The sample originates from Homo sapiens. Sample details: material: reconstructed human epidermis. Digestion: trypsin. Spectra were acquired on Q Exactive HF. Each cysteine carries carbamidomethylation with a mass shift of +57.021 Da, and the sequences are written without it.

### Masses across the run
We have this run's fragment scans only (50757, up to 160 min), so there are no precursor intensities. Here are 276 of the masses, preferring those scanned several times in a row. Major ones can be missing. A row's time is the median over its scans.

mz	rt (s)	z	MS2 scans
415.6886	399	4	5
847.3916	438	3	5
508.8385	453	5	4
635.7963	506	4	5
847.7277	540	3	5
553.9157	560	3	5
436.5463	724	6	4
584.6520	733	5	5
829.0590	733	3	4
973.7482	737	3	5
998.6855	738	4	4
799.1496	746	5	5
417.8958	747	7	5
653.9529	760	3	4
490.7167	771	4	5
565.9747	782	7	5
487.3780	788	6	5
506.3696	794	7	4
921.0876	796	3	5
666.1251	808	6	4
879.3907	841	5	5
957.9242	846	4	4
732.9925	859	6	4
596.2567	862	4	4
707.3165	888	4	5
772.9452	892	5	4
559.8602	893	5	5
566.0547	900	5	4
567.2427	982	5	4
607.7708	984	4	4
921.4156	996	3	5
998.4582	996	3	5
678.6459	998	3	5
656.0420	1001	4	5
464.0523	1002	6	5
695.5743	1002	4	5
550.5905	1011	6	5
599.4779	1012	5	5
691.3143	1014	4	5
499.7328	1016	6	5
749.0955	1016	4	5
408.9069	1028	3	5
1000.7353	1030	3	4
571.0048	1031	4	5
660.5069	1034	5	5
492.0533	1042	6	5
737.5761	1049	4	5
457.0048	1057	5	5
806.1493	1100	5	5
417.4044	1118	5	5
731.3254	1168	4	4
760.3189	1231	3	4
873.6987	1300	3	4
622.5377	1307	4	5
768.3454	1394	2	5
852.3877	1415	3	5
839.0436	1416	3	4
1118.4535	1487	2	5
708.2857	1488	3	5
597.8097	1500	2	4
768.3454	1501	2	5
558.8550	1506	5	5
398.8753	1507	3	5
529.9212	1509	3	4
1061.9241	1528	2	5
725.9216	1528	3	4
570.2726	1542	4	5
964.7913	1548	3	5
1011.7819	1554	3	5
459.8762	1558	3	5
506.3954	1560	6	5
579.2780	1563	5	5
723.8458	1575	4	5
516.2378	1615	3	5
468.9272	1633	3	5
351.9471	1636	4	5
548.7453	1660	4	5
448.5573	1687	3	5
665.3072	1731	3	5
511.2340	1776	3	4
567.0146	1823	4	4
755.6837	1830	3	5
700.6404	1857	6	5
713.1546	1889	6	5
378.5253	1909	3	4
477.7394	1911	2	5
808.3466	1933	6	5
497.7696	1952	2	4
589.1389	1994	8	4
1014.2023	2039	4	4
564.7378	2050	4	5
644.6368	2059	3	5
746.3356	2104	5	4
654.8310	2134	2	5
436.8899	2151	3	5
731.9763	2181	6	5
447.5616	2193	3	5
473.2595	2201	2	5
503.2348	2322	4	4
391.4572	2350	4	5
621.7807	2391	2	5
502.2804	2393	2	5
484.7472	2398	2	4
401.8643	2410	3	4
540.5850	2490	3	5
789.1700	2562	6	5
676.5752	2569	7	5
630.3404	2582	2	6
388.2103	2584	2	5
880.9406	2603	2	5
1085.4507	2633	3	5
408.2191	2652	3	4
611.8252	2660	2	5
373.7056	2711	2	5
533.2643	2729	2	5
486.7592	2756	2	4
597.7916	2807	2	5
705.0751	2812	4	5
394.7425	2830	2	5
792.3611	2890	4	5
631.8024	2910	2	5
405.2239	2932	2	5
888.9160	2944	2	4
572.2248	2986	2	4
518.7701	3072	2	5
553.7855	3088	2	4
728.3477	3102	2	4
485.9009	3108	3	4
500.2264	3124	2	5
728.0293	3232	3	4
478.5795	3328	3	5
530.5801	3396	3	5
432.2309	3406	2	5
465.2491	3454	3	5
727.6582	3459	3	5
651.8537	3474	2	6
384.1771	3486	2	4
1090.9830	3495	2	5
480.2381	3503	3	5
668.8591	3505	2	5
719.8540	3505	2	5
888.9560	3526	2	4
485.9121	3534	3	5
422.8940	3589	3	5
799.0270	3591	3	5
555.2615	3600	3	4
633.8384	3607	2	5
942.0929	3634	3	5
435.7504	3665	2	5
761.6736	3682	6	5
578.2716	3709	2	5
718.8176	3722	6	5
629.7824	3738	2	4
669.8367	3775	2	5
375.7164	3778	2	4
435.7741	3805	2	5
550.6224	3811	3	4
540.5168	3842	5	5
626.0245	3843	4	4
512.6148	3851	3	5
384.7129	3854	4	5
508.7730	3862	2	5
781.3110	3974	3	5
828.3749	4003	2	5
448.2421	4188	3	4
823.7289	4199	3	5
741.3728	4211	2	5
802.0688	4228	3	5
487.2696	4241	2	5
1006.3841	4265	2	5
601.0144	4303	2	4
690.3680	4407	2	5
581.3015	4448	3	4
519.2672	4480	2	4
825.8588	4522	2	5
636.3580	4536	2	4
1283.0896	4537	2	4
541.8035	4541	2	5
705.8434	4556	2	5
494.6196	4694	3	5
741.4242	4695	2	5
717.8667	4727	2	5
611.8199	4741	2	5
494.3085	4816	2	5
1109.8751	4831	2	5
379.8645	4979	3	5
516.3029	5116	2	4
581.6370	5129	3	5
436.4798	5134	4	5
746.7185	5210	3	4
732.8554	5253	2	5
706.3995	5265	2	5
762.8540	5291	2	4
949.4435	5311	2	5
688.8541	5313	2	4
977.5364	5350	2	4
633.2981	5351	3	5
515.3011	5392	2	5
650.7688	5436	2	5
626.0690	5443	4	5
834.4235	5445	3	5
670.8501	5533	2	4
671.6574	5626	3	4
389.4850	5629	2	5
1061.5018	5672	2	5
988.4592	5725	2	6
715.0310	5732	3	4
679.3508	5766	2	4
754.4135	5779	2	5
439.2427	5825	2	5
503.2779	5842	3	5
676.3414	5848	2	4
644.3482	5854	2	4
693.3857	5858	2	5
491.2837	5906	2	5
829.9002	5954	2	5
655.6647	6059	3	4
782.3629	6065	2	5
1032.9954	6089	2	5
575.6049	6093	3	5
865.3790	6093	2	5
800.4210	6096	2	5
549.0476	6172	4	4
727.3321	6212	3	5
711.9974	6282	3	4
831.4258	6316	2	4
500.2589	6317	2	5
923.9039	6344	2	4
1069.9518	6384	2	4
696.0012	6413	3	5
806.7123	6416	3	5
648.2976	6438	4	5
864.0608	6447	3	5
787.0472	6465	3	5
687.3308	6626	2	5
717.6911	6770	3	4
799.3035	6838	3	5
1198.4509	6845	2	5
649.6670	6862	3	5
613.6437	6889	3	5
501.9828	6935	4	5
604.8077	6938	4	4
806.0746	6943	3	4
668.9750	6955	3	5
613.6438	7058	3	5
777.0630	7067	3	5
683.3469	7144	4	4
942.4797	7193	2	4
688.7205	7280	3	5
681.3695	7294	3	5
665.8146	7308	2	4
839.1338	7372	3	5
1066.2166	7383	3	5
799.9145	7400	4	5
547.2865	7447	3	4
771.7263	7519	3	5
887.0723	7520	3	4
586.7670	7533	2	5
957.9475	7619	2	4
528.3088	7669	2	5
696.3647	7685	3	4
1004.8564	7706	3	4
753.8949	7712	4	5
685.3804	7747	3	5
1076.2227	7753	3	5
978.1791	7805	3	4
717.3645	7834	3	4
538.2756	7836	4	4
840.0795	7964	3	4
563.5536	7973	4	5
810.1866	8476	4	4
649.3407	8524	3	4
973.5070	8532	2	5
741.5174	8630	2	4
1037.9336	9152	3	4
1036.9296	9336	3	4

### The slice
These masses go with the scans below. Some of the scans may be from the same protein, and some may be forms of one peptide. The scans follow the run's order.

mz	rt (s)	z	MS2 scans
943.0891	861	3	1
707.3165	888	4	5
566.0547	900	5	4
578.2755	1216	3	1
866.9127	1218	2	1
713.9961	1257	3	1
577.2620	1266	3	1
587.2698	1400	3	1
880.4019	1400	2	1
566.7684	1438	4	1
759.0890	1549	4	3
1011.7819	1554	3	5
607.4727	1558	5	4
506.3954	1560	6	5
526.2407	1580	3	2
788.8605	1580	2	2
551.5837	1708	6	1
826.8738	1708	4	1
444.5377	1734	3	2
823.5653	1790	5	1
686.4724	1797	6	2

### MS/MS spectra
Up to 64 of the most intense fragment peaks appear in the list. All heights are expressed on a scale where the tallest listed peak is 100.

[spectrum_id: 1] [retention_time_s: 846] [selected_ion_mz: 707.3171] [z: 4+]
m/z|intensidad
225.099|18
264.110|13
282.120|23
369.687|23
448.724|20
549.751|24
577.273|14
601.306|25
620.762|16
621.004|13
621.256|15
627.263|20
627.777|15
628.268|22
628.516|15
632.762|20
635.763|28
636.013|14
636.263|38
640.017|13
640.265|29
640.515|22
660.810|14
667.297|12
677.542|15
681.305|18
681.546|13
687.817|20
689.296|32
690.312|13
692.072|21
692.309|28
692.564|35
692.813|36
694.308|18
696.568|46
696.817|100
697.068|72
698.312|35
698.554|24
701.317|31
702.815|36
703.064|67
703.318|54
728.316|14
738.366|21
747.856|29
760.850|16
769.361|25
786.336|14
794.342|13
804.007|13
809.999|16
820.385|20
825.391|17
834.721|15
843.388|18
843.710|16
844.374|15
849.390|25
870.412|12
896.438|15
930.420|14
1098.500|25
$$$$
Leading candidate: SGHSGYHHSHTTPQ[Deamidated]GRSDASHGQSGPR
Assignment confidence: 90%
Other contenders: none close
Fragment annotation:
703.06 → parent-17(4+)
703.32 → parent-17(4+) isotope
636.26 → b12-18(2+)
702.82 → parent-18(4+)
601.31 → y6
769.36 → y15(2+)
1098.50 → y11
549.75 → y11(2+)
282.12 → b3
369.69 → y7(2+)
738.37 → y7
448.72 → y9(2+)
825.39 → y8
760.85 → y15-17(2+)
896.44 → y9
930.42 → y18-17(2+)
264.11 → b3-18
870.41 → y17(2+)

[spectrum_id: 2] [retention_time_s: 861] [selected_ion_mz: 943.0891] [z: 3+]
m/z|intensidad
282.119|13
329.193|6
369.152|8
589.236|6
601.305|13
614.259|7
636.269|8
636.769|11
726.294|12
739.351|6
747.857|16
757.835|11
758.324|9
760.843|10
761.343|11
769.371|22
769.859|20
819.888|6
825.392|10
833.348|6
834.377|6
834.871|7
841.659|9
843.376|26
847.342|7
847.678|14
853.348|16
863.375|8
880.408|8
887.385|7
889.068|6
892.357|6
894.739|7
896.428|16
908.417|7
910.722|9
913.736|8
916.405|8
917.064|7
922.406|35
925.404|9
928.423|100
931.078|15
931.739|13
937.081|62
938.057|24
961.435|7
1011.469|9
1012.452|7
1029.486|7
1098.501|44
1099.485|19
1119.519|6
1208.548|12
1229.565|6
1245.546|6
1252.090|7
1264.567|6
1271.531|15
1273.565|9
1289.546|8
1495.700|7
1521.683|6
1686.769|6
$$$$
Leading candidate: SGHSGYHHSHTTPQ[Deamidated]GRSDASHGQSGPR picked at isotope +1
Assignment confidence: 90%
Other contenders: none close
Fragment annotation:
937.08 → parent-17(3+)
1098.50 → y11
769.37 → y15(2+)
896.43 → y9
1271.53 → b12-18
282.12 → b3
601.31 → y6
726.29 → b7
636.77 → b12-18(2+) isotope
761.34 → y15-17(2+) isotope
760.84 → y15-17(2+)
825.39 → y8
758.32 → b14(2+)
1011.47 → y10
636.27 → b12-18(2+)
369.15 → b4
1289.55 → b12
894.74 → y25(3+)
908.42 → b17(2+)
1229.57 → y23(2+)
1264.57 → y24-17(2+)
589.24 → b6
819.89 → y16(2+)
329.19 → y3
1119.52 → y21(2+)

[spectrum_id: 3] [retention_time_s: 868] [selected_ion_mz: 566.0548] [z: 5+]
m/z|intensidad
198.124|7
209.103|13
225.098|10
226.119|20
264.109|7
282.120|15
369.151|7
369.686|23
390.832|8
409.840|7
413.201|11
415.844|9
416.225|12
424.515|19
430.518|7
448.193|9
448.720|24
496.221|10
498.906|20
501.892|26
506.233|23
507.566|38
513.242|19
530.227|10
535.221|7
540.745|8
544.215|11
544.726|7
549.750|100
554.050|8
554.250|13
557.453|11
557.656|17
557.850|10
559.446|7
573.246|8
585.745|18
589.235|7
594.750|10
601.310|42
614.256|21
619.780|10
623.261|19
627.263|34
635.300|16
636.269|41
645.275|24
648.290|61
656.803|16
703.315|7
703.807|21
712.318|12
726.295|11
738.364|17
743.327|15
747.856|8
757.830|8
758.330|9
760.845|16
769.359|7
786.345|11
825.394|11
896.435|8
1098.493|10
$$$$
Same neutral mass as scan 1, at another charge and at about the same time. Recurring here: scan 1's y7, y7(2+), y8, y9, y9(2+), y11, y11(2+) and y15(2+).
Leading candidate: SGHSGYHHSHTTPQ[Deamidated]GRSDASHGQSGPR
Assignment confidence: 80%
Other contenders: SGHSGYHHSHTTPQGRSDASHGQSGPR picked at isotope +1 [10%]
Fragment annotation (best match):
549.75 → y11(2+)
601.31 → y6
636.27 → b12-18(2+)
645.28 → b12(2+)
448.72 → y9(2+)
369.69 → y7(2+)
506.23 → y10(2+)
513.24 → y15(3+)
585.75 → b11-18(2+)
738.36 → y7
760.85 → y15-17(2+)
282.12 → b3
712.32 → y14-17(2+)
416.23 → y4
825.39 → y8
413.20 → y8(2+)
726.30 → b7
594.75 → b11(2+)
1098.49 → y11
225.10 → internal HS
540.75 → y11-18(2+)
896.44 → y9
535.22 → b10-18(2+)
769.36 → y15(2+)
589.24 → b6
369.15 → b4
264.11 → b3-18
430.52 → b12(3+)

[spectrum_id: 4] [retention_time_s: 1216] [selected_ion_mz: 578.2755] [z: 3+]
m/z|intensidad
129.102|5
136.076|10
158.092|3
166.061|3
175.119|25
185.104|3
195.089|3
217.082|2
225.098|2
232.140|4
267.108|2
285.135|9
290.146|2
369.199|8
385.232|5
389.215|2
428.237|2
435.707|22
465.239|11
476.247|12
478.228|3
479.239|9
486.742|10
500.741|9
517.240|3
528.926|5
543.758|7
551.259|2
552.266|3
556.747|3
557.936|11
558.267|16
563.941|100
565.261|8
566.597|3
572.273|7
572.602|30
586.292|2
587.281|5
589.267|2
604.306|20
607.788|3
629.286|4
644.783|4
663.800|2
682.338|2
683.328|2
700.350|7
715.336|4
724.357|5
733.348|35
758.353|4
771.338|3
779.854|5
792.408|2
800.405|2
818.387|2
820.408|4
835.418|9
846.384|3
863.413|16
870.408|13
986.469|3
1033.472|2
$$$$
Leading candidate: RGGR[Deamidated]QGSYHEQSVDR
Assignment confidence: 75%
Other contenders: R[Deamidated]GGRQGSYHEQSVDR [10%]; something unlisted [15%]
Fragment annotation (best match):
733.35 → y6
572.60 → parent-17(3+)
175.12 → y1
435.71 → y7(2+)
604.31 → y5
863.41 → b8
870.41 → y7
476.25 → y4
136.08 → immonium Y
500.74 → b9(2+)
835.42 → a8
565.26 → b10(2+)
700.35 → b7
572.27 → parent-18(3+)
779.85 → b14(2+)
587.28 → y5-17
644.78 → y11-17(2+)
629.29 → b11(2+)
715.34 → y6-18
517.24 → y8(2+)
846.38 → b8-17
771.34 → b14-17(2+)
158.09 → y1-17
556.75 → b10-17(2+)
1033.47 → y8
683.33 → b7-17
589.27 → y10(2+)
290.15 → y2
267.11 → internal HE
682.34 → b7-18
586.29 → y5-18
428.24 → b4
663.80 → b12-18(2+)
389.22 → y3

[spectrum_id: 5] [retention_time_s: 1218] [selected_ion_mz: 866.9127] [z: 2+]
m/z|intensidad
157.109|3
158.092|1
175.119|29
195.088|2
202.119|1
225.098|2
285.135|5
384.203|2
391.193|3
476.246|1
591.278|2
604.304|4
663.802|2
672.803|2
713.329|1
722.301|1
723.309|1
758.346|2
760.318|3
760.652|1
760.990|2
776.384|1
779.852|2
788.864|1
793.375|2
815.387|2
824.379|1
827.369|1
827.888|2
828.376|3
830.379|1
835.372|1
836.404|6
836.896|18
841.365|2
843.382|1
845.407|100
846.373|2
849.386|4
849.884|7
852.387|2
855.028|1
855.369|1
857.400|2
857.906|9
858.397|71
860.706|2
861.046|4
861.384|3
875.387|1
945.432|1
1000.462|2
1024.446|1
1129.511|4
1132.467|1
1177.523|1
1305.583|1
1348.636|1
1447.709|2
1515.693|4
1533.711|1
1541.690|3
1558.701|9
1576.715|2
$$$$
Leading candidate: RGGR[Deamidated]QGSYHEQSVDR
Assignment confidence: 35%
Other contenders: RGGRQ[Deamidated]GSYHEQSVDR [10%]; something unlisted [55%]
Fragment annotation (best match):
845.41 → b8-18
858.40 → parent-17(2+)
175.12 → y1
857.91 → parent-18(2+)
1558.70 → b14
604.30 → y5
1129.51 → b10
157.11 → y1-18
852.39 → y7-18
779.85 → b14(2+)
1000.46 → b9
1576.72 → y14
663.80 → b12-18(2+)
672.80 → b12(2+)
476.25 → y4
1177.52 → y10
713.33 → b13-18(2+)
788.86 → y14(2+)
158.09 → y1-17
1305.58 → y11

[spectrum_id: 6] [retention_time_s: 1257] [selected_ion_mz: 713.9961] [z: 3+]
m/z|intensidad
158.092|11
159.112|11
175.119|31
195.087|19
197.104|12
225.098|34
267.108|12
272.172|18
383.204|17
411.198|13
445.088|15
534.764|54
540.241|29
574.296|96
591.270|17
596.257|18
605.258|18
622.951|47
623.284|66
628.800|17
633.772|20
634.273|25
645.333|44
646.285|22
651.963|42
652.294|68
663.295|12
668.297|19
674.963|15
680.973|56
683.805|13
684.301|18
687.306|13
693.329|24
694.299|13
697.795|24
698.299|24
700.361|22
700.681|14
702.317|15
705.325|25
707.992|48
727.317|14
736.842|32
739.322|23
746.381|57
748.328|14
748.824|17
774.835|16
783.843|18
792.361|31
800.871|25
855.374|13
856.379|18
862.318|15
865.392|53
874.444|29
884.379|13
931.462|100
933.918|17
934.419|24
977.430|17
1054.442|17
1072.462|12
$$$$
Leading candidate: VSSHEQSESTHGQTAPSTGGR
Assignment confidence: 99%
Other contenders: none close
Fragment annotation:
931.46 → y10
574.30 → y6
652.29 → y19(3+) isotope
623.28 → y18(3+) isotope
746.38 → y8
680.97 → y20(3+)
534.76 → y11(2+)
865.39 → y17(2+)
707.99 → parent-18(3+)
622.95 → y18(3+)
645.33 → y7
651.96 → y19(3+)
225.10 → internal SH
736.84 → y15(2+)
792.36 → y16-17(2+)
175.12 → y1
540.24 → b5
874.44 → y9
800.87 → y16(2+)
634.27 → b12(2+) isotope
698.30 → b13(2+) isotope
697.80 → b13(2+)
693.33 → y14(2+)
934.42 → y18(2+) isotope
739.32 → b14-18(2+)
633.77 → b12(2+)
668.30 → b6
195.09 → internal HG
783.84 → b15(2+)
856.38 → y17-18(2+)
596.26 → b11-18(2+)
605.26 → b11(2+)
1054.44 → b10-18
977.43 → y19(2+)
383.20 → a4
933.92 → y18(2+)
748.82 → b14(2+) isotope
628.80 → y13(2+)
774.84 → b15-18(2+)
748.33 → b14(2+)
884.38 → b8
411.20 → b4
197.10 → internal SH-28
1072.46 → b10
267.11 → internal HE
159.11 → a2
158.09 → y1-17

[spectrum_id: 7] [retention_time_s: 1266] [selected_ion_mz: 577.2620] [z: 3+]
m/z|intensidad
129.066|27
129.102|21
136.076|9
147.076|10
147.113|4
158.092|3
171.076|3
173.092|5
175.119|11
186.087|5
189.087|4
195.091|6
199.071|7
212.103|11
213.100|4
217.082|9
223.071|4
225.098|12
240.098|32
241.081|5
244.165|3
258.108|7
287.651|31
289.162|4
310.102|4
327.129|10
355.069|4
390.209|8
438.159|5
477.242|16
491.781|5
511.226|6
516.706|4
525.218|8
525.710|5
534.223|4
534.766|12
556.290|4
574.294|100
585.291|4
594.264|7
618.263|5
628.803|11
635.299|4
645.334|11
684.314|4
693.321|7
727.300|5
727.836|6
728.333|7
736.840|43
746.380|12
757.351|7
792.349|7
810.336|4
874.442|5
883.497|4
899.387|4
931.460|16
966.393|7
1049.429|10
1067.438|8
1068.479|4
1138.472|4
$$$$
Compared with scan 6, this peptide measures about 410.20 Da lighter. Shared peaks include that scan's y7, y8, y9, y10, y11(2+), y13(2+), y14(2+) and y15(2+).
Leading candidate: EQSESTHGQTAPSTGGR
Assignment confidence: 99%
Other contenders: none close
Fragment annotation:
574.29 → y6
736.84 → y15(2+)
240.10 → b2-18
287.65 → y6(2+)
477.24 → y5
931.46 → y10
534.77 → y11(2+)
746.38 → y8
628.80 → y13(2+)
645.33 → y7
175.12 → y1
327.13 → b3-18
217.08 → internal SE
1067.44 → b10-18
390.21 → y4
966.39 → b9-18
199.07 → internal SE-18
728.33 → y15-17(2+)
792.35 → y16-17(2+)
258.11 → b2
693.32 → y14(2+)
727.84 → y15-18(2+)
241.08 → b2-17
874.44 → y9
173.09 → internal TA
186.09 → internal GQ
618.26 → b12-18(2+)
1138.47 → b11-18
534.22 → b10-18(2+)
585.29 → y12(2+)
684.31 → y14-18(2+)
289.16 → y3
189.09 → internal ST
171.08 → internal ST-18
158.09 → y1-17

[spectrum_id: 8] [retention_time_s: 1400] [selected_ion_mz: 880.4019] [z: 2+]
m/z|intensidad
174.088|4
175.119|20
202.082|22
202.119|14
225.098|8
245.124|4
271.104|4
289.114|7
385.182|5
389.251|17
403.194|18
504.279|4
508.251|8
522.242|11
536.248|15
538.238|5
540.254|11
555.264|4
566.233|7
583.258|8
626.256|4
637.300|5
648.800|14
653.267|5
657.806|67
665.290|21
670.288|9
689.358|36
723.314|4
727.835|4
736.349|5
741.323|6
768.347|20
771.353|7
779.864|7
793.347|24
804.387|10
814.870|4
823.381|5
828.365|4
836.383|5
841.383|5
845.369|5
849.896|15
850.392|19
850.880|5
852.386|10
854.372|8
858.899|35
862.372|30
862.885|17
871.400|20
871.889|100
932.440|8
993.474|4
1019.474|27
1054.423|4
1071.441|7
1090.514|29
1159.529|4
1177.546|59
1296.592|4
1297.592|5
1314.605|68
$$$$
Leading candidate: NSSR[Deamidated]HSASQDGQDTIR
Assignment confidence: 90%
Other contenders: none close
Fragment annotation:
871.89 → parent-17(2+)
1314.61 → y12
657.81 → y12(2+)
1177.55 → y11
689.36 → y6
1090.51 → y10
1019.47 → y9
793.35 → b15(2+)
202.08 → b2
175.12 → y1
871.40 → parent-18(2+)
389.25 → y3
648.80 → y12-18(2+)
804.39 → y7
670.29 → b6
225.10 → internal HS
932.44 → y8
583.26 → b5
779.86 → y14(2+)
289.11 → b3
771.35 → y14-17(2+)
1071.44 → b10
566.23 → b5-17
741.32 → b7
653.27 → b6-17
736.35 → y13(2+)
823.38 → y15(2+)
1297.59 → y12-18 isotope
271.10 → b3-18
245.12 → internal SR[Deamidated]
1296.59 → y12-18
1159.53 → y11-18
828.37 → b8
1054.42 → b10-17
814.87 → y15-17(2+)
555.26 → a5
504.28 → y4
727.84 → y13-17(2+)
174.09 → a2
723.31 → b7-18

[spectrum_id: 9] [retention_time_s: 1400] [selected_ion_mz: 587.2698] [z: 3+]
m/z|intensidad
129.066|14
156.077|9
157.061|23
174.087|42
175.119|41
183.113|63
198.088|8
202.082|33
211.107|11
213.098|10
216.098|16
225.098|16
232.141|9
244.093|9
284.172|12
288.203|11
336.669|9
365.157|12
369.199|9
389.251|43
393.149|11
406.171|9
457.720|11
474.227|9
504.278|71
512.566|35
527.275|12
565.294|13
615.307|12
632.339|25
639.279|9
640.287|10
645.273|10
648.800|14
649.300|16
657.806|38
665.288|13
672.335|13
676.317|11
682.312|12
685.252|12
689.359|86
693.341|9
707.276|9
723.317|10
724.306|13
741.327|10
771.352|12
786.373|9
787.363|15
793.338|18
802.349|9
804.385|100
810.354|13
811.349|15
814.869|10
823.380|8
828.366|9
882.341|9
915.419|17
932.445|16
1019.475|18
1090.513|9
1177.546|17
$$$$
Same neutral mass as scan 8, at another charge and at about the same time. Recurring here: scan 8's y6, y7, y8, y9, y10, y11, y12(2+) and y15(2+).
Leading candidate: NSSR[Deamidated]HSASQDGQDTIR
Assignment confidence: 90%
Other contenders: none close
Fragment annotation:
804.39 → y7
689.36 → y6
504.28 → y4
389.25 → y3
174.09 → a2
175.12 → y1
657.81 → y12(2+)
202.08 → b2
632.34 → y5
1019.48 → y9
1177.55 → y11
915.42 → y8-17
649.30 → y12-18(2+) isotope
225.10 → internal HS
216.10 → internal SQ
932.45 → y8
787.36 → y7-17
648.80 → y12-18(2+)
724.31 → b7-17
672.34 → y6-17
810.35 → b8-18
771.35 → y14-17(2+)
615.31 → y5-17
288.20 → y2
457.72 → y8-18(2+)
741.33 → b7
723.32 → b7-18
814.87 → y15-17(2+)
406.17 → b8-17(2+)
1090.51 → y10
244.09 → internal QD
336.67 → y6-17(2+)
828.37 → b8
786.37 → y7-18
198.09 → internal SQ-18
823.38 → y15(2+)

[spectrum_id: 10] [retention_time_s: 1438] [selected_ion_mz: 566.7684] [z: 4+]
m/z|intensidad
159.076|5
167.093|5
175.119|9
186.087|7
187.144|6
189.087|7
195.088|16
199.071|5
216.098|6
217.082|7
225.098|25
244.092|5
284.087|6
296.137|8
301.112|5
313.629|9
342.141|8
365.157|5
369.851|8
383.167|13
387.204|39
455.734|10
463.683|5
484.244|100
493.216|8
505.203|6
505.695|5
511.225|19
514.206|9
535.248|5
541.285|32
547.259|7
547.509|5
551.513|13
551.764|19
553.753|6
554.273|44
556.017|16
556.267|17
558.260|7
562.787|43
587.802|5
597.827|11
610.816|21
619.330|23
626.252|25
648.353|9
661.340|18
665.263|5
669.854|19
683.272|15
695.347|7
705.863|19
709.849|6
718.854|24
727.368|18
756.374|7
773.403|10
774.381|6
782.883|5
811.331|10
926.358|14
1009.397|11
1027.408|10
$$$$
Leading candidate: HSASQDGQDTIR[Deamidated]GHPGSSRGGR
Assignment confidence: 90%
Other contenders: none close
Fragment annotation:
484.24 → y10(2+)
554.27 → y11-17(2+)
562.79 → y11(2+)
387.20 → y8(2+)
626.25 → b6
225.10 → b2
718.85 → y14-17(2+)
619.33 → y6
610.82 → y12-17(2+)
511.23 → b5
669.85 → y13(2+)
661.34 → y13-17(2+)
727.37 → y14(2+)
195.09 → internal GH
683.27 → b7
926.36 → b9
383.17 → b4
1009.40 → b10-18
811.33 → b8
1027.41 → b10
773.40 → y8
455.73 → y9(2+)
175.12 → y1
514.21 → b10(2+)
313.63 → b6(2+)
342.14 → b7(2+)
493.22 → b5-18
296.14 → b3
186.09 → internal GQ
189.09 → internal DT-28
217.08 → internal DT
756.37 → y8-17
216.10 → internal SQ
505.20 → b10-18(2+)
301.11 → internal QDG
365.16 → b4-18
463.68 → b9(2+)
782.88 → y15-17(2+)
167.09 → internal GH-28
665.26 → b7-18
244.09 → internal QD
199.07 → internal DT-18
505.70 → b10-17(2+)
159.08 → internal SA

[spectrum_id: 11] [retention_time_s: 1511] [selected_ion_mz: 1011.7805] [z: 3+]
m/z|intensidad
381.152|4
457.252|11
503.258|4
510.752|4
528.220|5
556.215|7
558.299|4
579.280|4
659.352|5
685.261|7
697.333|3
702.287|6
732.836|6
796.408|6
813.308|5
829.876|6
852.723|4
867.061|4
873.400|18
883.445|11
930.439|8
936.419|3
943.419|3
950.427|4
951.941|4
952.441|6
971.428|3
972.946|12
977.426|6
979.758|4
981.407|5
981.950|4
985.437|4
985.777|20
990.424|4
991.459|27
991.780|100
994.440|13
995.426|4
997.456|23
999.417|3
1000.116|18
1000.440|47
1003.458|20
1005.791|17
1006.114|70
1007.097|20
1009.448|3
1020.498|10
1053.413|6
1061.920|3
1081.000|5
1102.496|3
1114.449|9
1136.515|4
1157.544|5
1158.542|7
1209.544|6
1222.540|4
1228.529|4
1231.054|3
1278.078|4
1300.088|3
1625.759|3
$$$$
Leading candidate: QGSYHEQSVDR[Deamidated]SGHSGYHHSHTTPQGR
Assignment confidence: 90%
Other contenders: none close
Fragment annotation:
1006.11 → parent-17(3+)
1000.44 → y18-18(2+)
1003.46 → y9-17
873.40 → y16(2+)
1005.79 → parent-18(3+)
457.25 → y4
883.45 → y8
1020.50 → y9
1114.45 → b10-17
556.22 → b5-17
685.26 → b6-17
829.88 → y15(2+)
702.29 → b6
952.44 → y17(2+) isotope
796.41 → y7
732.84 → y13(2+)
813.31 → b7-17
659.35 → y6
1157.54 → y10
558.30 → y5
951.94 → y17(2+)
510.75 → y9(2+)
1222.54 → y22-17(2+)
579.28 → y10(2+)
999.42 → b9-17
1102.50 → y20(2+)
1231.05 → y22(2+)
943.42 → y17-17(2+)
1009.45 → y18(2+)

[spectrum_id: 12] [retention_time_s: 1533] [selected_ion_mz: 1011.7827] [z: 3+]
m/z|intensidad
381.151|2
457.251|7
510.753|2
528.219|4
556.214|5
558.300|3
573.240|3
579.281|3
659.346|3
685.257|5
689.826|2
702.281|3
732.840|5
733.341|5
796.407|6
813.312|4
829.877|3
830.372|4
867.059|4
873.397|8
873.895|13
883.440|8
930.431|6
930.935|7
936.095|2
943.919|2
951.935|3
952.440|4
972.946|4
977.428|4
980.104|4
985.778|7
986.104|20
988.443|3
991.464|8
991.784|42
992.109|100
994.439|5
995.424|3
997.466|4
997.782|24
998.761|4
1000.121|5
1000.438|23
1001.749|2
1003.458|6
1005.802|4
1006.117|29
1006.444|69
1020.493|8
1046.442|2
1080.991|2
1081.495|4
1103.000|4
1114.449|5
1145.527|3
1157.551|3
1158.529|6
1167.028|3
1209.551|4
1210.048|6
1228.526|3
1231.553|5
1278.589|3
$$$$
The same precursor as scan 11 and at about the same time. Shared peaks include that scan's y9, y9(2+), y10, y10(2+), y13(2+), y15(2+), y16(2+) and y17(2+).
Leading candidate: QGSYHEQSVDR[Deamidated]SGHSGYHHSHTTPQGR
Assignment confidence: 85%
Other contenders: something unlisted [15%]
Fragment annotation:
1006.44 → parent-17(3+) isotope
1006.12 → parent-17(3+)
1000.44 → y18-18(2+)
873.90 → y16(2+) isotope
873.40 → y16(2+)
883.44 → y8
1020.49 → y9
457.25 → y4
1003.46 → y9-17
796.41 → y7
556.21 → b5-17
1114.45 → b10-17
685.26 → b6-17
733.34 → y13(2+) isotope
732.84 → y13(2+)
813.31 → b7-17
952.44 → y17(2+) isotope
830.37 → y15(2+) isotope
659.35 → y6
951.94 → y17(2+)
1157.55 → y10
558.30 → y5
702.28 → b6
829.88 → y15(2+)
579.28 → y10(2+)
573.24 → b5
510.75 → y9(2+)

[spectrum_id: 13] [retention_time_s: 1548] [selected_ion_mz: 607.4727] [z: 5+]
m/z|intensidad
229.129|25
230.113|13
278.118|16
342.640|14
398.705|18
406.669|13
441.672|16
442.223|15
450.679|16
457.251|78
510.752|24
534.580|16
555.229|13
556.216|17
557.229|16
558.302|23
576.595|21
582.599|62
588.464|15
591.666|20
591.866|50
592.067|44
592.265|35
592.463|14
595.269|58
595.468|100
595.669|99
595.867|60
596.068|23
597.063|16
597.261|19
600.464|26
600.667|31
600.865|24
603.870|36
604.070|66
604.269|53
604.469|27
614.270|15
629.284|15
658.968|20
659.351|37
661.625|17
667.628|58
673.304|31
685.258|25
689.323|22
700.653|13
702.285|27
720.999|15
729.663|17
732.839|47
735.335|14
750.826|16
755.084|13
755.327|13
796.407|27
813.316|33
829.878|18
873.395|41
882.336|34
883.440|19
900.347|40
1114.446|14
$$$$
Same neutral mass as scan 12, in a different charge state and at about the same time. Recurring here: scan 12's y5, y6, y7, y8, y9(2+), y13(2+), y15(2+) and y16(2+).
Leading candidate: QGSYHEQSVDR[Deamidated]SGHSGYHHSHTTPQGR
Assignment confidence: 80%
Other contenders: something unlisted [20%]
Fragment annotation:
457.25 → y4
604.07 → parent-17(5+)
582.60 → y16(3+)
604.27 → parent-17(5+) isotope
732.84 → y13(2+)
873.40 → y16(2+)
900.35 → b8-17
659.35 → y6
603.87 → parent-18(5+)
813.32 → b7-17
673.30 → y18(3+)
796.41 → y7
604.47 → parent-17(5+) 2nd isotope
702.29 → b6
229.13 → y4(2+)
685.26 → b6-17
510.75 → y9(2+)
558.30 → y5
689.32 → y12(2+)
883.44 → y8
398.71 → y7(2+)
829.88 → y15(2+)
556.22 → b5-17
534.58 → y14(3+)
278.12 → b5-18(2+)
557.23 → b10-18(2+)
450.68 → b8-17(2+)
442.22 → y8(2+)
1114.45 → b10-17
735.34 → y20(3+)
342.64 → b6-18(2+)
555.23 → b5-18
406.67 → b7-18(2+)

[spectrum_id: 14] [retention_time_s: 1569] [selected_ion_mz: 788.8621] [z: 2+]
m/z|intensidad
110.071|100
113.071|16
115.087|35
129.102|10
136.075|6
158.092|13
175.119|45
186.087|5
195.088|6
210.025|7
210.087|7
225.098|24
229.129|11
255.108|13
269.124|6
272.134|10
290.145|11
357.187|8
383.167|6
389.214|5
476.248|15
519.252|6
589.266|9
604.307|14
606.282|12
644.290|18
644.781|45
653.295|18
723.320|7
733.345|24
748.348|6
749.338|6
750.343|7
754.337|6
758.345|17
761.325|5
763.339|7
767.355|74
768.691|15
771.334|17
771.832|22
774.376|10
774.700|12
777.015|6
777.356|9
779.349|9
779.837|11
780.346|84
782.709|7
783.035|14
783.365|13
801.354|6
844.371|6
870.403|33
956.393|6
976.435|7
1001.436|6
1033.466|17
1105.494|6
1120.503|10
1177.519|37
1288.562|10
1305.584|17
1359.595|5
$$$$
Leading candidate: GGR[Deamidated]QGSYHEQSVDR
Assignment confidence: 90%
Other contenders: none close
Fragment annotation:
110.07 → immonium H
780.35 → parent-17(2+)
175.12 → y1
644.78 → y11-17(2+)
1177.52 → y10
870.40 → y7
733.35 → y6
653.30 → y11(2+)
644.29 → b12(2+)
1033.47 → y8
1305.58 → y11
476.25 → y4
604.31 → y5
158.09 → y1-17
255.11 → b3-17
290.15 → y2
272.13 → b3
1120.50 → y9
1288.56 → y11-17
589.27 → y10(2+)
723.32 → y12-17(2+)
136.08 → immonium Y
383.17 → b4-17
844.37 → b8
956.39 → b9-17
186.09 → internal QG
389.21 → y3

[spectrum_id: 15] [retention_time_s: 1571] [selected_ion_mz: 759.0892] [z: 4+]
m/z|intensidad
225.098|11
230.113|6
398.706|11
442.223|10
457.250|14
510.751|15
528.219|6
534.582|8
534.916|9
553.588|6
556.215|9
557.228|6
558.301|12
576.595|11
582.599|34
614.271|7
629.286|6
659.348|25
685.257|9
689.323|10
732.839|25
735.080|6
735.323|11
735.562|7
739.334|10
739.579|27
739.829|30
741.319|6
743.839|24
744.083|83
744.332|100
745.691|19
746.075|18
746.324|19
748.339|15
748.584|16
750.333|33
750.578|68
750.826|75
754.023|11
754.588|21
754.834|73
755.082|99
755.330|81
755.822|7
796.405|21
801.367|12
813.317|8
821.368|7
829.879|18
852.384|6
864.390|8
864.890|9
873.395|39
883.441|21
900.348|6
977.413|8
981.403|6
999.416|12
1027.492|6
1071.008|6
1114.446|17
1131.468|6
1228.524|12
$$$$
Same neutral mass as scan 12, at another charge. Shared peaks include scan 12's y5, y6, y7, y8, y9(2+), y13(2+), y15(2+) and y16(2+).
Leading candidate: QGSYHEQSVDR[Deamidated]SGHSGYHHSHTTPQGR
Assignment confidence: 85%
Other contenders: something unlisted [15%]
Fragment annotation:
755.08 → parent-17(4+) isotope
755.33 → parent-17(4+) 2nd isotope
754.83 → parent-17(4+)
873.40 → y16(2+)
582.60 → y16(3+)
659.35 → y6
732.84 → y13(2+)
754.59 → parent-18(4+)
883.44 → y8
796.41 → y7
829.88 → y15(2+)
1114.45 → b10-17
510.75 → y9(2+)
457.25 → y4
801.37 → y14(2+)
999.42 → b9-17
558.30 → y5
398.71 → y7(2+)
689.32 → y12(2+)
442.22 → y8(2+)
556.22 → b5-17
534.92 → y14(3+) isotope
864.89 → y16-18(2+) isotope
685.26 → b6-17
813.32 → b7-17
534.58 → y14(3+)
864.39 → y16-18(2+)
821.37 → y15-17(2+)
900.35 → b8-17
557.23 → b10-18(2+)
1131.47 → b10
553.59 → y15(3+)

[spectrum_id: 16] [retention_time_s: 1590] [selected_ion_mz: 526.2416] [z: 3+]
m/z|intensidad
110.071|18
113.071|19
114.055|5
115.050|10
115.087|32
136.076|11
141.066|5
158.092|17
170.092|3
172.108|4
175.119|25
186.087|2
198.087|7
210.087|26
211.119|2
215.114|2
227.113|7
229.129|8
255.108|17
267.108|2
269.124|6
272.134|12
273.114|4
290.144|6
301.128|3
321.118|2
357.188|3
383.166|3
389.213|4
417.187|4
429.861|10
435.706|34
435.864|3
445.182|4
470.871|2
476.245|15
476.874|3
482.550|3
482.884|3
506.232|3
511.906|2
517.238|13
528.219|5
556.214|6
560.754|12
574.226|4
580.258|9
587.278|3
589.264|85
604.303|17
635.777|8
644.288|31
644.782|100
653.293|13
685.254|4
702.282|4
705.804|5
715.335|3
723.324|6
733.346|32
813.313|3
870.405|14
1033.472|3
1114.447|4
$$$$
The same neutral mass as scan 14, at another charge and at about the same time. Recurring here: scan 14's y3, y4, y5, y6, y7, y8, y10(2+) and y11(2+).
Leading candidate: GGR[Deamidated]QGSYHEQSVDR
Assignment confidence: 90%
Other contenders: none close
Fragment annotation:
644.78 → y11-17(2+)
589.26 → y10(2+)
435.71 → y7(2+)
733.35 → y6
644.29 → b12(2+)
175.12 → y1
110.07 → immonium H
604.30 → y5
255.11 → b3-17
158.09 → y1-17
476.25 → y4
870.41 → y7
517.24 → y8(2+)
653.29 → y11(2+)
560.75 → y9(2+)
272.13 → b3
136.08 → immonium Y
115.05 → b2
580.26 → y10-18(2+)
635.78 → b12-17(2+)
723.32 → y12-17(2+)
290.14 → y2
445.18 → internal GSYH
389.21 → y3
301.13 → internal YH
587.28 → y5-17
1033.47 → y8
715.34 → y6-18
435.86 → y11(3+)
383.17 → b4-17
215.11 → internal GR[Deamidated]
186.09 → internal QG
267.11 → internal HE

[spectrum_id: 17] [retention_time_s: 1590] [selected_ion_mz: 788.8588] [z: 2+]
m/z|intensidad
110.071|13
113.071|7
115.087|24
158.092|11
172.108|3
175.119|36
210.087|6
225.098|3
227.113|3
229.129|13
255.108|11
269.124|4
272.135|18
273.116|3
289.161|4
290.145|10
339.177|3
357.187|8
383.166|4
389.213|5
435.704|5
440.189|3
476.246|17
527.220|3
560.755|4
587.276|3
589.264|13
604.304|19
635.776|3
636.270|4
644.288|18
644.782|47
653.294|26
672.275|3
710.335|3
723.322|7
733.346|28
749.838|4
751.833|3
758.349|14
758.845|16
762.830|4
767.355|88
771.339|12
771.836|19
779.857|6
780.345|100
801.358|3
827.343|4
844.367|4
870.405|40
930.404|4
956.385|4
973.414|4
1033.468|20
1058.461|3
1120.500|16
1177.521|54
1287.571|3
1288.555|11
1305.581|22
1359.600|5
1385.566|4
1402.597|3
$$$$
Same neutral mass as scan 16, in a different charge state and at about the same time. Recurring here: that scan's y5, y6, y7, y7(2+), y8, y9(2+), y10(2+) and y11(2+).
Leading candidate: GGR[Deamidated]QGSYHEQSVDR
Assignment confidence: 90%
Other contenders: none close
Fragment annotation:
780.35 → parent-17(2+)
1177.52 → y10
644.78 → y11-17(2+)
870.41 → y7
175.12 → y1
733.35 → y6
653.29 → y11(2+)
1305.58 → y11
1033.47 → y8
604.30 → y5
644.29 → b12(2+)
272.14 → b3
476.25 → y4
1120.50 → y9
110.07 → immonium H
589.26 → y10(2+)
158.09 → y1-17
255.11 → b3-17
1288.56 → y11-17
290.15 → y2
723.32 → y12-17(2+)
779.86 → parent-18(2+)
435.70 → y7(2+)
389.21 → y3
383.17 → b4-17
844.37 → b8
827.34 → b8-17
956.39 → b9-17
560.76 → y9(2+)
1385.57 → b13-17
973.41 → b9
1402.60 → b13
635.78 → b12-17(2+)
273.12 → y2-17
751.83 → y13-17(2+)
1287.57 → b12
527.22 → b6-17
587.28 → y5-17
440.19 → b5-17

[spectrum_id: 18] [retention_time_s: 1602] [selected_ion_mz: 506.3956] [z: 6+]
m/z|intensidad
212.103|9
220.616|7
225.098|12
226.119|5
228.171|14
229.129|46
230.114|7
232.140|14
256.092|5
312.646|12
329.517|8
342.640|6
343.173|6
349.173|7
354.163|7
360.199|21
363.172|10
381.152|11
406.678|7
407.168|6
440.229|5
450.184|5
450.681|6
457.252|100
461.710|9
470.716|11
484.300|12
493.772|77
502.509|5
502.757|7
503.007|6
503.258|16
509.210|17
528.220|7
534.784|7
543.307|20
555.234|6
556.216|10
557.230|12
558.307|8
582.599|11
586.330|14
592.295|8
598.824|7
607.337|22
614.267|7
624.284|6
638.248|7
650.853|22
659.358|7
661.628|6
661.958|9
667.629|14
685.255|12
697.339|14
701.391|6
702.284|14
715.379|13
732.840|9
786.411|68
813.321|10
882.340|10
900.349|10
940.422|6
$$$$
Leading candidate: QGSYHEQSVDRSGHSGYHHSHTTPQGR picked at isotope +1
Assignment confidence: 55%
Other contenders: QGSYHEQ[Deamidated]SVDRSGHSGYHHSHTTPQGR [30%]; something unlisted [15%]
Fragment annotation (best match):
457.25 → y4
229.13 → y4(2+)
360.20 → y3
702.28 → b6
232.14 → y2
557.23 → b10-18(2+)
685.26 → b6-17
582.60 → y16(3+)
813.32 → b7-17
900.35 → b8-17
556.22 → b5-17
732.84 → y13(2+)
220.62 → y4-17(2+)
342.64 → b6-18(2+)
555.23 → b5-18
343.17 → y3-17
450.68 → b8-17(2+)
450.18 → b8-18(2+)
256.09 → b3-17
440.23 → y4-17

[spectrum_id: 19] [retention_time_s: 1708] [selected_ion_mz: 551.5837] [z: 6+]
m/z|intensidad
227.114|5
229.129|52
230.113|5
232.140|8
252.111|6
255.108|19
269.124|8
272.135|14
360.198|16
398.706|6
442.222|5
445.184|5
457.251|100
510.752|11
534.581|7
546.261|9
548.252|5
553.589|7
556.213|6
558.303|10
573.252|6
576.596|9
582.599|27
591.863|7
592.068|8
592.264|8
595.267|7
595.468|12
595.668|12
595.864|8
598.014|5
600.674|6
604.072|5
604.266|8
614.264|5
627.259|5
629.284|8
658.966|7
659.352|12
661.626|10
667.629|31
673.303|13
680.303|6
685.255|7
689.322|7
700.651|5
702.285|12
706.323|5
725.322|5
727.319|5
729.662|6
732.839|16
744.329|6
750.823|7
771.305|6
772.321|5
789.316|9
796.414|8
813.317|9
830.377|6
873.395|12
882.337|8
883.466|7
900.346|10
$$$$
Leading candidate: GGRQGSYHEQ[Deamidated]SVDRSGHSGYHHSHTTPQGR picked at isotope +1
Assignment confidence: 45%
Other contenders: GGRQGSYHEQSVDRSGHSGYHHSHTTPQGR picked at isotope +2 [35%]; GGRQ[Deamidated]GSYHEQSVDRSGHSGYHHSHTTPQGR picked at isotope +1 [10%]
Fragment annotation (best match):
457.25 → y4
229.13 → y4(2+)
582.60 → y16(3+)
732.84 → y13(2+)
360.20 → y3
272.14 → b6(2+)
659.35 → y6
873.40 → y16(2+)
510.75 → y9(2+)
558.30 → y5
232.14 → y2
534.58 → y14(3+)
689.32 → y12(2+)
553.59 → y15(3+)
398.71 → y7(2+)
706.32 → b7
442.22 → y8(2+)
445.18 → internal GSYH

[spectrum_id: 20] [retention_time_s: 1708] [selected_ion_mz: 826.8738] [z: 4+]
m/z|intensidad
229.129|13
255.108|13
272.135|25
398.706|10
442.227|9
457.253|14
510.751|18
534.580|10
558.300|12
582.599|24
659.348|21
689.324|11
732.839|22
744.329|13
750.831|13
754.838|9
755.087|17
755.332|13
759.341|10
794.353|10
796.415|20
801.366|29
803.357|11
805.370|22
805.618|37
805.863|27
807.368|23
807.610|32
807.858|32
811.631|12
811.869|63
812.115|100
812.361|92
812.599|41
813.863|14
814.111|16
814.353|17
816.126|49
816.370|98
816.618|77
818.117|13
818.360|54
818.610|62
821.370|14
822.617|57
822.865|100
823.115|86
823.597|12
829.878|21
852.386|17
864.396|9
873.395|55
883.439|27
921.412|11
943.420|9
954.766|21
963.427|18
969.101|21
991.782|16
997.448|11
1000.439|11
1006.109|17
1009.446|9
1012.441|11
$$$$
Leading candidate: GGRQGSYHEQSVDRSGHSGYHHSHTTPQGR picked at isotope +2
Assignment confidence: 35%
Other contenders: GGRQGSYHEQ[Deamidated]SVDRSGHSGYHHSHTTPQGR picked at isotope +1 [30%]; GGRQ[Deamidated]GSYHEQSVDRSGHSGYHHSHTTPQGR picked at isotope +1 [25%]
Fragment annotation (best match):
822.87 → b15(2+)
873.40 → y16(2+)
801.37 → y14(2+)
883.44 → y8
272.14 → b6(2+)
582.60 → y16(3+)
807.37 → b22(3+)
732.84 → y13(2+)
829.88 → y15(2+)
659.35 → y6
796.42 → y7
963.43 → b18(2+)
510.75 → y9(2+)
814.35 → b15-17(2+)
813.86 → b15-18(2+)
457.25 → y4
821.37 → y15-17(2+)
229.13 → y4(2+)
558.30 → y5
1000.44 → y18-17(2+)
689.32 → y12(2+)
398.71 → y7(2+)
534.58 → y14(3+)
442.23 → y8(2+)
864.40 → y16-18(2+)

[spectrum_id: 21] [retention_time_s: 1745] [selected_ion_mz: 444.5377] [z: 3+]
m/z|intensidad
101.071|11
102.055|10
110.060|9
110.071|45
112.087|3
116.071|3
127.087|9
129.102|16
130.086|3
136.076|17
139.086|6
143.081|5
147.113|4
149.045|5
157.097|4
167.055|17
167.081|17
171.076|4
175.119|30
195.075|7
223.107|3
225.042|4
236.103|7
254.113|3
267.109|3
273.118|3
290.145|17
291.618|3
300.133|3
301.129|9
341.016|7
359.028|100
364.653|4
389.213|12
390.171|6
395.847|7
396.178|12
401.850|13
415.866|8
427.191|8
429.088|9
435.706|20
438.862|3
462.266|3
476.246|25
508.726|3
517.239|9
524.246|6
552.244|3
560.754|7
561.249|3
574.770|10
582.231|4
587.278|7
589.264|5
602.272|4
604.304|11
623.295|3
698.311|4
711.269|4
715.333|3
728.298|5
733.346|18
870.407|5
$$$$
Against scan 16, the neutral mass is about 245.11 Da lighter. Recurring here: that scan's y4, y5, y6, y7, y7(2+), y8(2+), y9(2+) and y10(2+).
Leading candidate: [Delta:H(2)C(2)]-QGSYHEQSVDR
Assignment confidence: 85%
Other contenders: something unlisted [15%]
Fragment annotation:
110.07 → immonium H
175.12 → y1
476.25 → y4
435.71 → y7(2+)
733.35 → y6
290.15 → y2
136.08 → immonium Y
389.21 → y3
604.30 → y5
101.07 → immonium Q
102.06 → immonium E
517.24 → y8(2+)
127.09 → a1
301.13 → internal YH
427.19 → y7-17(2+)
587.28 → y5-17
195.08 → b2-17
560.75 → y9(2+)
728.30 → b6
870.41 → y7
589.26 → y10(2+)
582.23 → b5-17
364.65 → b6(2+)
711.27 → b6-17
267.11 → internal HE
508.73 → y8-17(2+)
715.33 → y6-18
552.24 → y9-17(2+)
273.12 → y2-17
291.62 → b5-17(2+)
112.09 → immonium R-17
300.13 → b5(2+)
438.86 → parent-17(3+)

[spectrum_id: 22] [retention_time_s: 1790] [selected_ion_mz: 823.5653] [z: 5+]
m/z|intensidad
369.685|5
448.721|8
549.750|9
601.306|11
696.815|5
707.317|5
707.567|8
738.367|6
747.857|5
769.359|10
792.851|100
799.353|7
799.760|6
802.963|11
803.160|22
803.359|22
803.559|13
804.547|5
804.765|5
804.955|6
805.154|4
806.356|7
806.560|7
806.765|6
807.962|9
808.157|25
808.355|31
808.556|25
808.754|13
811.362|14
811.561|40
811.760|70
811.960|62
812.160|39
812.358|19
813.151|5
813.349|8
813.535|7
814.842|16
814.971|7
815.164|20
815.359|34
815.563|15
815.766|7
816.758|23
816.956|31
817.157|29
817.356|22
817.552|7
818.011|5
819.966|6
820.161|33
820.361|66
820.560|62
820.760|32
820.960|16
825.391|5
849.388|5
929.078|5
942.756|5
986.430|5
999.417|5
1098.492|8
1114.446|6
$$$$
Leading candidate: QGSYHEQSVDRSGHSGYHHSHTTPQ[Deamidated]GRSDASHGQSGPR picked at isotope +1
Assignment confidence: 40%
Other contenders: Q[Deamidated]GSYHEQSVDRSGHSGYHHSHTTPQGRSDASHGQSGPR picked at isotope +1 [10%]; something unlisted [50%]
Fragment annotation (best match):
820.36 → parent-17(5+) 2nd isotope
820.56 → parent-17(5+) 3rd isotope
820.16 → parent-17(5+) isotope
811.36 → y16-17(2+)
601.31 → y6
769.36 → y15(2+)
549.75 → y11(2+)
1098.49 → y11
448.72 → y9(2+)
819.97 → parent-17(5+)
1114.45 → b10-17
738.37 → y7
825.39 → y8
369.69 → y7(2+)
942.76 → y27(3+)
999.42 → b9-17
707.32 → b13-18(2+)

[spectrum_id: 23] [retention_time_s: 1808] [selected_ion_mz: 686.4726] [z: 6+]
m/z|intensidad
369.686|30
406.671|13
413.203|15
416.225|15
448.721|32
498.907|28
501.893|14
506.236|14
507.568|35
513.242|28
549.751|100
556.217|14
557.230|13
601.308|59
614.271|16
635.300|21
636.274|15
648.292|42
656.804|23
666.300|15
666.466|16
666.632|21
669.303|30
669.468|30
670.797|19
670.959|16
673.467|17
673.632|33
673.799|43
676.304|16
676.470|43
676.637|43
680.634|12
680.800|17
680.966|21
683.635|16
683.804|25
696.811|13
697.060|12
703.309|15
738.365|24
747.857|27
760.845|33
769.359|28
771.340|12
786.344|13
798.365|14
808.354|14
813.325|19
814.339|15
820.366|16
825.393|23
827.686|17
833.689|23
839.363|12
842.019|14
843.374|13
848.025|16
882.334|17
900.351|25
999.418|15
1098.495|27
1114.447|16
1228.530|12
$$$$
Leading candidate: QGSYHEQSVDRSGHSGYHHSHTTPQ[Deamidated]GRSDASHGQSGPR picked at isotope +1
Assignment confidence: 50%
Other contenders: Q[Deamidated]GSYHEQSVDRSGHSGYHHSHTTPQGRSDASHGQSGPR picked at isotope +1 [5%]; something unlisted [45%]
Fragment annotation (best match):
549.75 → y11(2+)
601.31 → y6
760.85 → y15-17(2+)
448.72 → y9(2+)
369.69 → y7(2+)
513.24 → y15(3+)
769.36 → y15(2+)
1098.50 → y11
900.35 → b8-17
738.37 → y7
825.39 → y8
813.33 → b7-17
1114.45 → b10-17
416.23 → y4
999.42 → b9-17
413.20 → y8(2+)
556.22 → b5-17
506.24 → y10(2+)
406.67 → b7-18(2+)
557.23 → b10-18(2+)

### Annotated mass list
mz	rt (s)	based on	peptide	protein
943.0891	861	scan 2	SGHSGYHHSHTTPQ[Deamidated]GRSDASHGQSGPR picked at isotope +1	FLG
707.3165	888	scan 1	SGHSGYHHSHTTPQ[Deamidated]GRSDASHGQSGPR	FLG
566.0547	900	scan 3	SGHSGYHHSHTTPQ[Deamidated]GRSDASHGQSGPR (uncertain)	FLG
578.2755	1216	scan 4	RGGR[Deamidated]QGSYHEQSVDR (site uncertain)	FLG
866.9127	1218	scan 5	RGGR[Deamidated]QGSYHEQSVDR (only a guess)	FLG, if the peptide is right
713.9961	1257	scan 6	VSSHEQSESTHGQTAPSTGGR	FLG
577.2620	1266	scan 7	EQSESTHGQTAPSTGGR	FLG
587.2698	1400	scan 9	NSSR[Deamidated]HSASQDGQDTIR	FLG
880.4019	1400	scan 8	NSSR[Deamidated]HSASQDGQDTIR	FLG
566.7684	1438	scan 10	HSASQDGQDTIR[Deamidated]GHPGSSRGGR	FLG
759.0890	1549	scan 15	QGSYHEQSVDR[Deamidated]SGHSGYHHSHTTPQGR	FLG
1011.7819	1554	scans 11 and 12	QGSYHEQSVDR[Deamidated]SGHSGYHHSHTTPQGR	FLG
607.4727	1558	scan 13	QGSYHEQSVDR[Deamidated]SGHSGYHHSHTTPQGR (uncertain)	FLG, if the peptide is right
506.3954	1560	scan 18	QGSYHEQSVDRSGHSGYHHSHTTPQGR picked at isotope +1 (uncertain)	FLG
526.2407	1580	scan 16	GGR[Deamidated]QGSYHEQSVDR	FLG
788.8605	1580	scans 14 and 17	GGR[Deamidated]QGSYHEQSVDR	FLG
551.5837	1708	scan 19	GGRQGSYHEQ[Deamidated]SVDRSGHSGYHHSHTTPQGR picked at isotope +1 (uncertain)	FLG
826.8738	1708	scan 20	GGRQGSYHEQSVDRSGHSGYHHSHTTPQGR picked at isotope +2 (uncertain)	FLG
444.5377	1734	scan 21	[Delta:H(2)C(2)]-QGSYHEQSVDR	FLG
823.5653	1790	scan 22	QGSYHEQSVDRSGHSGYHHSHTTPQ[Deamidated]GRSDASHGQSGPR picked at isotope +1 (only a guess)	FLG, if the peptide is right
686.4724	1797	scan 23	QGSYHEQSVDRSGHSGYHHSHTTPQ[Deamidated]GRSDASHGQSGPR picked at isotope +1 (only a guess)	FLG, if the peptide is right

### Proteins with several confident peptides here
- Scans 1, 2, 3, 4, 6, 7, 8, 9, 10, 11, 12, 14, 15, 16, 17, 18, 19, 20 and 21: 10 peptides of Filaggrin (FLG, P20930). These scans cover residues 1445-1465 and 1475-1538 of its 4061 residues. Scans 5, 13, 22 and 23 may belong here too.